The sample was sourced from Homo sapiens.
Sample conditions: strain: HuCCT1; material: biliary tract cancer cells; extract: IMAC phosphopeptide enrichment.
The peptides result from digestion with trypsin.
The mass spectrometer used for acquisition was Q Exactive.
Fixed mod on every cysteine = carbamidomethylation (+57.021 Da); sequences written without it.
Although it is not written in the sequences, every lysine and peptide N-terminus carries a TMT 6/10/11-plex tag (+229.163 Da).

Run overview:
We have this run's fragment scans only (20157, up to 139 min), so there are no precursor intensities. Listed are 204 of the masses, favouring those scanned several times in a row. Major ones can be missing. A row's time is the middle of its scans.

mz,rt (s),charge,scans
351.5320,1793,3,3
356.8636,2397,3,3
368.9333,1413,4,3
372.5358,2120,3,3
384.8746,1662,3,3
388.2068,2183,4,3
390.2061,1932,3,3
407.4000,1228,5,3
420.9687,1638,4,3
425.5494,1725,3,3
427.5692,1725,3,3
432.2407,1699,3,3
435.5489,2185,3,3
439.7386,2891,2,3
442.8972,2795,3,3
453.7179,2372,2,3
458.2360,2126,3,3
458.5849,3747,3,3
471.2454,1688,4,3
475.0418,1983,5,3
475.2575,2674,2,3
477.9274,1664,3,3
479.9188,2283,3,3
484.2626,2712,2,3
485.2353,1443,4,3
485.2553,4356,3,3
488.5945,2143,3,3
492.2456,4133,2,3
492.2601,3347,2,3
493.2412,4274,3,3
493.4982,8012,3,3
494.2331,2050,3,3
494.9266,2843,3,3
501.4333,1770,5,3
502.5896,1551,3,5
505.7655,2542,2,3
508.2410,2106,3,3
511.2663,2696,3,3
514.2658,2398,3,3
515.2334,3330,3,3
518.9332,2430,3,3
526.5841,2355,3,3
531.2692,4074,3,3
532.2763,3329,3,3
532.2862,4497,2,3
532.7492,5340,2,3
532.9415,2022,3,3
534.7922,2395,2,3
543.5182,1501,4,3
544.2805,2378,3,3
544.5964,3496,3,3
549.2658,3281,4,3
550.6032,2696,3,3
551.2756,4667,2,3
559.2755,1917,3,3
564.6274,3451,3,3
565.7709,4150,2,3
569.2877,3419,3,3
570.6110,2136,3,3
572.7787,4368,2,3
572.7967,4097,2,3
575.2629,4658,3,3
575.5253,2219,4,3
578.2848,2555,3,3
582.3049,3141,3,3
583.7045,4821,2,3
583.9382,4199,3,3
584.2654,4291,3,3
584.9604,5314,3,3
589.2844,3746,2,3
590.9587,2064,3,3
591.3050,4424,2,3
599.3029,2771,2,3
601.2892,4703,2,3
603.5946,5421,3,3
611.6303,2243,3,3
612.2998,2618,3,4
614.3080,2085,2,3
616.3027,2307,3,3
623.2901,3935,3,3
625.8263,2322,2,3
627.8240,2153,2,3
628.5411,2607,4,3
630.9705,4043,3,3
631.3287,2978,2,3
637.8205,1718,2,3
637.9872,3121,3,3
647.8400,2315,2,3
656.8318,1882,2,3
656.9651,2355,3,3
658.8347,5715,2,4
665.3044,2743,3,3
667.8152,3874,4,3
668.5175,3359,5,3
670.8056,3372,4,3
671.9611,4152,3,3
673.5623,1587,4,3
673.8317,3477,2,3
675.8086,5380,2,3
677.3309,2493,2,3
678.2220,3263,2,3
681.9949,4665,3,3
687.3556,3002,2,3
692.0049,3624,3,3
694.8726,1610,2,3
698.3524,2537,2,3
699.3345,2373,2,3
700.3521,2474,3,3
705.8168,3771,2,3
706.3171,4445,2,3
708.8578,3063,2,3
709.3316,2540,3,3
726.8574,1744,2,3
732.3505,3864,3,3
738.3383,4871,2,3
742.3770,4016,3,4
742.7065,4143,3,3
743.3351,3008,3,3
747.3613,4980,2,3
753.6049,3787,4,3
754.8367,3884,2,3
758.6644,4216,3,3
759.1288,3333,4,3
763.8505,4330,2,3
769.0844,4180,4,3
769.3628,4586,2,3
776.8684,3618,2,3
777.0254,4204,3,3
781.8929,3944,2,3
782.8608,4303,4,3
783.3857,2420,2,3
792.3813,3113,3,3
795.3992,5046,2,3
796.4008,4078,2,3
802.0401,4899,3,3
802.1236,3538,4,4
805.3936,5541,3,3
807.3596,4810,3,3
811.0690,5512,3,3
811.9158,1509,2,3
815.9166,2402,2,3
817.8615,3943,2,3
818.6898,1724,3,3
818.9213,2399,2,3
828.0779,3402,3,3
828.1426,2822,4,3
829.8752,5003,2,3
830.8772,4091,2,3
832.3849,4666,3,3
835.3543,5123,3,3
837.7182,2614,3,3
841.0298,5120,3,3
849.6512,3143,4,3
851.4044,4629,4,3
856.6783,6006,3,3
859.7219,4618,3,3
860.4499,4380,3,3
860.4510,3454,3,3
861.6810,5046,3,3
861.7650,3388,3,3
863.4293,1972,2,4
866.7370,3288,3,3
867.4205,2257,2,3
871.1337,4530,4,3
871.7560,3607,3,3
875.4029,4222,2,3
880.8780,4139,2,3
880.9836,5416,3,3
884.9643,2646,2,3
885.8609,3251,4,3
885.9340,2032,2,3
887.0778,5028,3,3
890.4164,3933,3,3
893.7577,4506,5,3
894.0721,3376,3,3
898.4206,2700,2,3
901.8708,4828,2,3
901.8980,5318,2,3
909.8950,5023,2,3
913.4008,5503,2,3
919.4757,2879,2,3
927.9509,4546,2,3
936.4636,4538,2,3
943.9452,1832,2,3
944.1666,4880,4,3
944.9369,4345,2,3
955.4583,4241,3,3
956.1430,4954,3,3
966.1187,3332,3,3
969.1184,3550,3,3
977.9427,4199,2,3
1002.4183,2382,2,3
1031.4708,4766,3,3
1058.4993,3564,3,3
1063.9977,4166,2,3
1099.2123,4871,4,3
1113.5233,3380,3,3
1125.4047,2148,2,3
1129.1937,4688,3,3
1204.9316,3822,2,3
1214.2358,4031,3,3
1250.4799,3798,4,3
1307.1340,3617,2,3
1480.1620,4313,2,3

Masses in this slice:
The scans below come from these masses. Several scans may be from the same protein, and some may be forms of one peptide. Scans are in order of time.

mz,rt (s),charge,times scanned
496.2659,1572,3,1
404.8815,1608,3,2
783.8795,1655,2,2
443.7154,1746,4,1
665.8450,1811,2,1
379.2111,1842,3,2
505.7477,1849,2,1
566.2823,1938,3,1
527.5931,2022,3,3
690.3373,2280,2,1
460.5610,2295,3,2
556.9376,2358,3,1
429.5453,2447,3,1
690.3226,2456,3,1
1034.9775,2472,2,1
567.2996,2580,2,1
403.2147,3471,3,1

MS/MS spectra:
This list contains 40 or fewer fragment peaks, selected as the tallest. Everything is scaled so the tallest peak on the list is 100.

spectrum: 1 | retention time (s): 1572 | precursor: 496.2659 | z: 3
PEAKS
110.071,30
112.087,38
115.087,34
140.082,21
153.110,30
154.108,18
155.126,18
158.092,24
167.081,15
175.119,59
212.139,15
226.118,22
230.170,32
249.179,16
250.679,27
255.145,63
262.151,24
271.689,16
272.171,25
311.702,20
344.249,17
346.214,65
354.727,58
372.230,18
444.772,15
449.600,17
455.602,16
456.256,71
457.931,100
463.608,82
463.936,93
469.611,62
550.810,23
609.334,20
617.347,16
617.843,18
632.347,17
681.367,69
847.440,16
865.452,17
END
Ranked matches:
- RRPS[Phospho]PQPSPR, confident, 99%
Source protein: Serine/arginine repetitive matrix protein 2 (SRRM2, Q9UQ35)
Matched peaks:
y1	175.12
y2	272.17
y4	456.26
y6	681.37
b2^2	271.69
y1-NH3	158.09
y2-NH3	255.15
y8-H3PO4	847.44
b3-NH3^2	311.70
b4-H3PO4^2	354.73
parent-H3PO4^3	463.61
imm R-NH3	112.09
intact tag	230.17

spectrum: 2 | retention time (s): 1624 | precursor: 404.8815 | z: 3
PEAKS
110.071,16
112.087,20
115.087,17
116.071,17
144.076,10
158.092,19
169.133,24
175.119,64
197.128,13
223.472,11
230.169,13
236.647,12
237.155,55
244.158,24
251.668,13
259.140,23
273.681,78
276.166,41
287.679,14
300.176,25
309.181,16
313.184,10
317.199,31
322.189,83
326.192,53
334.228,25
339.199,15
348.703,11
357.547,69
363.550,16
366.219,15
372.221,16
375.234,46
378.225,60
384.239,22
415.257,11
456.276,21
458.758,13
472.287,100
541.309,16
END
Ranked matches:
- SRTS[Phospho]PVTR, confident, 98%
Source protein: Serine/arginine repetitive matrix protein 2 (SRRM2, Q9UQ35)
Matched peaks:
y1	175.12
y2	276.17
y3	375.23
y4	472.29
y4^2	236.65
b1	317.20
b2^2	237.16
b3^2	287.68
y1-NH3	158.09
y2-NH3	259.14
y5-H3PO4	541.31
b2-NH3	456.28
b4-H3PO4^2	322.19
parent-H3PO4^3	372.22
int(PV-CO)	169.13
int(PV)	197.13
imm R-NH3	112.09
intact tag	230.17

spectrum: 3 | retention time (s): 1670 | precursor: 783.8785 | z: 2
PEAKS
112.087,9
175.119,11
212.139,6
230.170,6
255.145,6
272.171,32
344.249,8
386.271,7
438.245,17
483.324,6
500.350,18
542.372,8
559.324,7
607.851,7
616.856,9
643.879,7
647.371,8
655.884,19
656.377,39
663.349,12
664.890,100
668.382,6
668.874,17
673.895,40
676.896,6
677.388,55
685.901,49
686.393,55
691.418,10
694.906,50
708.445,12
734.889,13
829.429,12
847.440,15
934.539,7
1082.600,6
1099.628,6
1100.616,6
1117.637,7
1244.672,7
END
Ranked matches:
- RRPS[Phospho]PQPS[Phospho]PR, confident, 99%
Source protein: Serine/arginine repetitive matrix protein 2 (SRRM2, Q9UQ35)
Matched peaks:
y1	175.12
y2	272.17
b1	386.27
b2	542.37
y2-NH3	255.15
y4-H3PO4	438.25
y6-H3PO4	663.35
b4-H3PO4	708.45
parent-H3PO4^2	734.89
imm R-NH3	112.09
intact tag	230.17

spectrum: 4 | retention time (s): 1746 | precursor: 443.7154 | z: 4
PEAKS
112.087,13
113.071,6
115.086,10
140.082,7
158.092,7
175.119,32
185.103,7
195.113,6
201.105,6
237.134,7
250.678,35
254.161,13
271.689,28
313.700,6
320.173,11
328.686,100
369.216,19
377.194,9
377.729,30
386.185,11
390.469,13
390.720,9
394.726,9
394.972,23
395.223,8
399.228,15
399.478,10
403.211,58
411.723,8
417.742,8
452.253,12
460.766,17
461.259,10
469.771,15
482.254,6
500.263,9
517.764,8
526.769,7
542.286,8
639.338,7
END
Ranked matches:
- RRET[Phospho]PS[Phospho]PRPMR, confident, 99%
Source protein: Serine/arginine repetitive matrix protein 2 (SRRM2, Q9UQ35)
Matched peaks:
y1	175.12
y3	403.21
y5^2	328.69
b2^2	271.69
y1-NH3	158.09
y3-NH3	386.19
y4-NH3	542.29
y5-NH3	639.34
y5-NH3^2	320.17
y7-H3PO4^2	411.72
b4-H3PO4^2	377.73
int(PR)	254.16
int(PRPM)	482.25
imm R-NH3	112.09

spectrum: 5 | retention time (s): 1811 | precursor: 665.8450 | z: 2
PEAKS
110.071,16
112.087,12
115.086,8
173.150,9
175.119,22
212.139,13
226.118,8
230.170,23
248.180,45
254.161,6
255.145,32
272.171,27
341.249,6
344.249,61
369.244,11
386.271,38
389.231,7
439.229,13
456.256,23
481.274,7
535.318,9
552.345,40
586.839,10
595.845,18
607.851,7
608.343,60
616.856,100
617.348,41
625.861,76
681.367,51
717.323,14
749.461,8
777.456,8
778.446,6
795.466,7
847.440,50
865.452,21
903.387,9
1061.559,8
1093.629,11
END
Compared with scan 1, this peptide measures about 156.10 Da lighter. Recurring here: scan 1's y1, y2, y4 and y6.
Ranked matches:
- RPS[Phospho]PQPSPR, confident, 99%
Source protein: Serine/arginine repetitive matrix protein 2 (SRRM2, Q9UQ35)
Matched peaks:
y1	175.12
y2	272.17
y4	456.26
y6	681.37
b1	386.27
y2-H2O	254.16
y2-NH3	255.15
y4-NH3	439.23
y8-H3PO4	847.44
b3-H3PO4	552.35
b5-H3PO4	777.46
b5-H3PO4^2	389.23
b7-H3PO4^2	481.27
parent-H3PO4^2	616.86
int(PQ)	226.12
imm R-NH3	112.09
intact tag	230.17

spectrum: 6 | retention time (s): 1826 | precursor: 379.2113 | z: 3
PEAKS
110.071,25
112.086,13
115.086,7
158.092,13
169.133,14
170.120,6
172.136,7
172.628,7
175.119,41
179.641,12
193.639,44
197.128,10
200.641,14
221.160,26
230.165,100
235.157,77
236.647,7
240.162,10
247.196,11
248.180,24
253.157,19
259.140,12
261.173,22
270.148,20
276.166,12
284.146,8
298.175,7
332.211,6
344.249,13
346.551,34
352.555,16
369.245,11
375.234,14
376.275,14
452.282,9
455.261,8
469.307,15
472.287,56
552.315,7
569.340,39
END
Ranked matches:
- RT[Phospho]PPVTR, confident, 99%
Source protein: Serine/arginine repetitive matrix protein 2 (SRRM2, Q9UQ35)
Matched peaks:
y1	175.12
y2	276.17
y3	375.23
y4	472.29
y4^2	236.65
y5	569.34
b1^2	193.64
b2^2	284.15
y1-NH3	158.09
y2-NH3	259.14
y4-NH3	455.26
y5-NH3	552.32
b2-H3PO4	469.31
b2-H3PO4^2	235.16
b4-H3PO4^2	332.21
parent-H3PO4^3	346.55
int(PV-CO)	169.13
int(PV)	197.13
int(PVT)	298.18
imm R-NH3	112.09

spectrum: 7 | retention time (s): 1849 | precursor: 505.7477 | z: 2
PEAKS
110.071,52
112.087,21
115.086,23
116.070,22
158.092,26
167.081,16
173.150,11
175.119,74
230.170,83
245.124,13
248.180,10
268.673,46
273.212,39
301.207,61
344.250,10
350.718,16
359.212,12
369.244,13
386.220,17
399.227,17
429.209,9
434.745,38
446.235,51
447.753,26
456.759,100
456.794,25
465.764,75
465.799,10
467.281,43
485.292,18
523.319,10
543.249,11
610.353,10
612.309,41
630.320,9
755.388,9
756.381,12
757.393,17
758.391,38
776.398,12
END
Ranked matches:
- APS[Phospho]PSSR, probable, 95%
Source protein: Serine/arginine repetitive matrix protein 2 (SRRM2, Q9UQ35)
Matched peaks:
y1	175.12
y4	446.24
b1	301.21
y1-NH3	158.09
y2-NH3	245.12
y4-NH3	429.21
y6-H3PO4	612.31
b3-H3PO4	467.28
a1	273.21
parent-H3PO4^2	456.76
imm R-NH3	112.09
intact tag	230.17

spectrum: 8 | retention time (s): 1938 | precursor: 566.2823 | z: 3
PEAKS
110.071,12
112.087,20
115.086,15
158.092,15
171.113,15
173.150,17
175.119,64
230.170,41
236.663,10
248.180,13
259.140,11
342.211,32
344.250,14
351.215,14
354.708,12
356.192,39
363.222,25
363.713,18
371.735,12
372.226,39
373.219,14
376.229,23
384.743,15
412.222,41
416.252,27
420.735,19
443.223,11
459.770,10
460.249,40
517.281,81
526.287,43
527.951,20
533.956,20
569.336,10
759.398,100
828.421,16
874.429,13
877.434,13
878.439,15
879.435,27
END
Ranked matches:
- RGGSGYHSRS[Phospho]PAR, unlikely, 20%
- RGGS[Phospho]GYHSRSPAR, unlikely, 20%
- RGGSGY[Phospho]HSRSPAR, unlikely, 10%
- RGGSGYHS[Phospho]RSPAR, unlikely, 10%
Localization is not certain.
Source protein: Serine/arginine repetitive matrix protein 2 (SRRM2, Q9UQ35), if the peptide is right
Matched peaks (best match):
y1	175.12
y1-NH3	158.09
b4-H2O	569.34
imm H	110.07
imm R-NH3	112.09
intact tag	230.17

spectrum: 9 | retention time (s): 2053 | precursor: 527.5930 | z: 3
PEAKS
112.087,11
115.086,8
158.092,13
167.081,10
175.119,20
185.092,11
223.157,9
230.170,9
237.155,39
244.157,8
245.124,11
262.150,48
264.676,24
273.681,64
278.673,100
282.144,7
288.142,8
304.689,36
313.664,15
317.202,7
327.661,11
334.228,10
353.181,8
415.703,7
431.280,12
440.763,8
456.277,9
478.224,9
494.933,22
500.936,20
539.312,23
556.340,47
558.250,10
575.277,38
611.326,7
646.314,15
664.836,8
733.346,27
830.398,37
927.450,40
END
Ranked matches:
- SRT[Phospho]PPSAPSQSR at M+1, possible, 40%
Source protein: Serine/arginine repetitive matrix protein 2 (SRRM2, Q9UQ35), if the peptide is right
Matched peaks:
y1	175.12
y2	262.15
b1	317.20
b2^2	237.16
b3^2	327.66
y1-NH3	158.09
y2-NH3	245.12
b2-NH3	456.28
b3-H3PO4	556.34
b3-H3PO4^2	278.67
int(PS-H2O)	167.08
int(PS)	185.09
int(PPS)	282.14
int(PPSA)	353.18
imm R-NH3	112.09
intact tag	230.17

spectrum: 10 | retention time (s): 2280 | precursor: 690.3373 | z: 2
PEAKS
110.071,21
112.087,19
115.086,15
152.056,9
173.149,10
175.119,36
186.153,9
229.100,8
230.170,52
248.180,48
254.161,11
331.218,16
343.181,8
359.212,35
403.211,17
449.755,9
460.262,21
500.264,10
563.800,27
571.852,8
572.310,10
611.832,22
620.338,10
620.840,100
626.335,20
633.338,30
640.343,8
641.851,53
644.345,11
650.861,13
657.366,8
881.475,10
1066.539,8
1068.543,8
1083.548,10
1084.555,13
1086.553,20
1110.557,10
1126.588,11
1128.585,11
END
Ranked matches:
- ETPS[Phospho]PRPMR, confident, 98%
Source protein: Serine/arginine repetitive matrix protein 2 (SRRM2, Q9UQ35)
Matched peaks:
y1	175.12
y3	403.21
b1	359.21
b2	460.26
b4-H3PO4	626.34
a1	331.22
imm R-NH3	112.09
intact tag	230.17

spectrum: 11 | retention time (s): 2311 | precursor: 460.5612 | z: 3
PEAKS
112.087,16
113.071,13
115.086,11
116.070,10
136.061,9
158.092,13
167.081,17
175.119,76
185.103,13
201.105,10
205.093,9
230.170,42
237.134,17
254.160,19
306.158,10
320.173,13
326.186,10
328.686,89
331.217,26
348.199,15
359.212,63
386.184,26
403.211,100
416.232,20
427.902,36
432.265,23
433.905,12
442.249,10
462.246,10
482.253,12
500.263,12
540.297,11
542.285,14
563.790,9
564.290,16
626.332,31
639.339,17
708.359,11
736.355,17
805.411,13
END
Same neutral mass as scan 10, in a different charge state. Shared peaks include scan 10's b1, y1 and y3.
Ranked matches:
- ETPS[Phospho]PRPMR, likely, 80%
- ET[Phospho]PSPRPMR, unlikely, 15%
Localization is not certain.
Source protein: Serine/arginine repetitive matrix protein 2 (SRRM2, Q9UQ35)
Matched peaks (best match):
y1	175.12
y2	306.16
y3	403.21
y5^2	328.69
b1	359.21
y1-NH3	158.09
y3-NH3	386.18
y4-NH3	542.29
y5-NH3	639.34
y5-NH3^2	320.17
y8-H3PO4^2	462.25
b2-H2O	442.25
b4-H3PO4	626.33
a1	331.22
a2	432.27
parent-H3PO4^3	427.90
int(PR)	254.16
int(PRPM)	482.25
imm R-NH3	112.09
intact tag	230.17

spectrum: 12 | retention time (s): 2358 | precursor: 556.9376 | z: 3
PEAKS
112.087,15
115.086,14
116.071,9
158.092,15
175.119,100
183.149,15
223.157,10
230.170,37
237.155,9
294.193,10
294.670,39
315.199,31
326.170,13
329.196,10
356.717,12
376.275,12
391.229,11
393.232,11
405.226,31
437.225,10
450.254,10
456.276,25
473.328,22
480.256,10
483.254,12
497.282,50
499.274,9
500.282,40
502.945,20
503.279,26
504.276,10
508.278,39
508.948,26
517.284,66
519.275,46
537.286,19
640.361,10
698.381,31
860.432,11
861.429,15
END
Ranked matches:
- SRPSM[Oxidation]S[Phospho]PTPLDR, likely, 65%
Source protein: Serine/arginine repetitive matrix protein 2 (SRRM2, Q9UQ35), if the peptide is right
Matched peaks:
y1	175.12
y4	500.28
y6	698.38
b2^2	237.16
b4^2	329.20
y1-NH3	158.09
y4-NH3	483.25
b2-NH3	456.28
b4-NH3	640.36
b6-H3PO4^2	437.23
int(PLD)	326.17
imm R-NH3	112.09
intact tag	230.17

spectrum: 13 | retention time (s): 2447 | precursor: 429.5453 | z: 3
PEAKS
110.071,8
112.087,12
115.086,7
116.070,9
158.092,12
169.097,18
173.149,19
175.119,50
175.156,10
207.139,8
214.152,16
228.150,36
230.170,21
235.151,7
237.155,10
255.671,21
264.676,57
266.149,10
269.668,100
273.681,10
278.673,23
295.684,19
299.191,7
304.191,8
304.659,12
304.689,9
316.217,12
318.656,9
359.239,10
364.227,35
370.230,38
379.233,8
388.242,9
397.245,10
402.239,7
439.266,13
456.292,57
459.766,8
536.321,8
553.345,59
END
Ranked matches:
- S[Phospho]RT[Phospho]PPAIR, confident, 99%
Source protein: Serine/arginine repetitive matrix protein 2 (SRRM2, Q9UQ35)
Matched peaks:
y1	175.12
y3	359.24
y4	456.29
y5	553.35
y1-NH3	158.09
y4-NH3	439.27
y5-NH3	536.32
b2-H3PO4^2	228.15
b3-H3PO4^2	318.66
int(PPA)	266.15
int(PPAI)	379.23
imm R-NH3	112.09
intact tag	230.17

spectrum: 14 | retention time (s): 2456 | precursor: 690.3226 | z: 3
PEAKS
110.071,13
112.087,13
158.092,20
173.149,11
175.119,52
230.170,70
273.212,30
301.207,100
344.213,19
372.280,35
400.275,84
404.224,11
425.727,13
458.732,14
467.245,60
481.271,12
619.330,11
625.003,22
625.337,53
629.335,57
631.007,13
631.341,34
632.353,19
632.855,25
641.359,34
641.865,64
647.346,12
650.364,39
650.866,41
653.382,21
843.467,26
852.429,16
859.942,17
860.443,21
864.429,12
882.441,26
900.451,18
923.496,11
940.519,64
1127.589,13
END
Ranked matches:
- NHS[Phospho]GSRT[Phospho]PPVALNSSR, possible, 55%
- NHSGS[Phospho]RT[Phospho]PPVALNSSR, unlikely, 35%
Localization is not certain.
Source protein: Serine/arginine repetitive matrix protein 2 (SRRM2, Q9UQ35)
Matched peaks (best match):
y1	175.12
y6	647.35
y8	843.47
y9	940.52
b1	344.21
b2	481.27
y1-NH3	158.09
y6-H2O	629.34
y9-NH3	923.50
b6-H3PO4^2	425.73
imm H	110.07
imm R-NH3	112.09
intact tag	230.17

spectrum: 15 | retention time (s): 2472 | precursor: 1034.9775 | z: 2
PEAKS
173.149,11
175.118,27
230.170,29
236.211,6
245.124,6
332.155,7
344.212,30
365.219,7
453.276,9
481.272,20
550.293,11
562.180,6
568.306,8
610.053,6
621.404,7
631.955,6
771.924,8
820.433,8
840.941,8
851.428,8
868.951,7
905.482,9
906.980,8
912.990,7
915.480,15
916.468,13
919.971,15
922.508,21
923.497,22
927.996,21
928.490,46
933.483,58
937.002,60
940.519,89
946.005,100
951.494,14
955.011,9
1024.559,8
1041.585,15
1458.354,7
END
Ranked matches:
- NHSGS[Phospho]RT[Phospho]PPVALNSSR, possible, 40%
- NHSGSRT[Phospho]PPVALNS[Phospho]SR, unlikely, 30%
- NHSGSRT[Phospho]PPVALNSS[Phospho]R, unlikely, 10%
- NHS[Phospho]GSRT[Phospho]PPVALNSSR, unlikely, 5%
Localization is not certain.
Source protein: Serine/arginine repetitive matrix protein 2 (SRRM2, Q9UQ35)
Matched peaks (best match):
y1	175.12
y9	940.52
b1	344.21
b2	481.27
b3	568.31
y2-NH3	245.12
y3-NH3	332.16
y9-H2O	922.51
y9-NH3	923.50
b3-H2O	550.29
a2	453.28
int(PPVA)	365.22
intact tag	230.17

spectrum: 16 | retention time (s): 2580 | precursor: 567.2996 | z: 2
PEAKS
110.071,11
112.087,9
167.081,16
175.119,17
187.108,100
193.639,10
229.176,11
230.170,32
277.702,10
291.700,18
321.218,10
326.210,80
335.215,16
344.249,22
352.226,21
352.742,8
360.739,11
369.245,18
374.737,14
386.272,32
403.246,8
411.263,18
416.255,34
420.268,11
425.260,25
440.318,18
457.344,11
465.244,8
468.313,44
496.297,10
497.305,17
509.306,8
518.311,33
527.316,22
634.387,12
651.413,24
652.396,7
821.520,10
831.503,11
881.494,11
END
Ranked matches:
- RVPS[Phospho]PTPA, possible, 50%
- RVPSPT[Phospho]PA, unlikely, 5%
Localization is not certain.
Source protein: Serine/arginine repetitive matrix protein 2 (SRRM2, Q9UQ35), if the peptide is right
Matched peaks (best match):
y2	187.11
b1	386.27
b2-NH3	468.31
b4-H3PO4	651.41
b4-H3PO4^2	326.21
b5-H3PO4^2	374.74
b6-H3PO4^2	425.26
b6-H2O^2	465.24
a2	457.34
parent-H3PO4^2	518.31
imm R-NH3	112.09
intact tag	230.17

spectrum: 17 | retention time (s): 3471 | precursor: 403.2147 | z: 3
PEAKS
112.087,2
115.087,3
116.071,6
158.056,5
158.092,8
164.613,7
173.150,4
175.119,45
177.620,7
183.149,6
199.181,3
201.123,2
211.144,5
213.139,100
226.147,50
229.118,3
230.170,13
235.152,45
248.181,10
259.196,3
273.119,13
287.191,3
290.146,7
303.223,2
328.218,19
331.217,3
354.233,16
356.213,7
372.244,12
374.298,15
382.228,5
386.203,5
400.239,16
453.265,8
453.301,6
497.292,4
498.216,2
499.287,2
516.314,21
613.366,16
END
Ranked matches:
- TS[Phospho]PPLLDR, confident, 98%
Source protein: Serine/arginine repetitive matrix protein 2 (SRRM2, Q9UQ35)
Matched peaks:
y1	175.12
y2	290.15
y4	516.31
y5	613.37
b1	331.22
b2	498.22
y1-NH3	158.09
y2-NH3	273.12
y3-NH3	386.20
y4-NH3	499.29
b2-H3PO4	400.24
b3-H3PO4	497.29
a1	303.22
imm R-NH3	112.09
intact tag	230.17

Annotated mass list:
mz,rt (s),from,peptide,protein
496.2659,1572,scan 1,RRPS[Phospho]PQPSPR,SRRM2
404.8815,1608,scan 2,SRTS[Phospho]PVTR,SRRM2
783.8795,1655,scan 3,RRPS[Phospho]PQPS[Phospho]PR,SRRM2
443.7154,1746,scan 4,RRET[Phospho]PS[Phospho]PRPMR,SRRM2
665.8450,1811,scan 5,RPS[Phospho]PQPSPR,SRRM2
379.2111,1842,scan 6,RT[Phospho]PPVTR,SRRM2
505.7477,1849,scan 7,APS[Phospho]PSSR,SRRM2
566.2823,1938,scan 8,RGGSGYHSRS[Phospho]PAR (only a guess),"SRRM2, if the peptide is right"
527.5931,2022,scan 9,SRT[Phospho]PPSAPSQSR at M+1 (only a guess),"SRRM2, if the peptide is right"
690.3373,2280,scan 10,ETPS[Phospho]PRPMR,SRRM2
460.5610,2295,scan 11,ETPS[Phospho]PRPMR (site uncertain),SRRM2
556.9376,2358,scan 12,SRPSM[Oxidation]S[Phospho]PTPLDR (uncertain),"SRRM2, if the peptide is right"
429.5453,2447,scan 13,S[Phospho]RT[Phospho]PPAIR,SRRM2
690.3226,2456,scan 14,NHS[Phospho]GSRT[Phospho]PPVALNSSR (site uncertain),SRRM2
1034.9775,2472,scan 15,NHSGS[Phospho]RT[Phospho]PPVALNSSR (site uncertain),SRRM2
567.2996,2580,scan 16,RVPS[Phospho]PTPA (uncertain),"SRRM2, if the peptide is right"
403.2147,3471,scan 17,TS[Phospho]PPLLDR,SRRM2

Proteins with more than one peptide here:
- Scans 1, 2, 3, 4, 5, 6, 7, 10, 11, 13, 14, 15 and 17: 10 peptides of Serine/arginine repetitive matrix protein 2 (SRRM2, Q9UQ35). These scans cover residues 1926-1932, 1984-1991, 2020-2027, 2098-2113, 2397-2404, 2424-2430, 2699-2708 and 2735-2745 of its 2752 residues. Scans 8, 9, 12 and 16 may belong here too.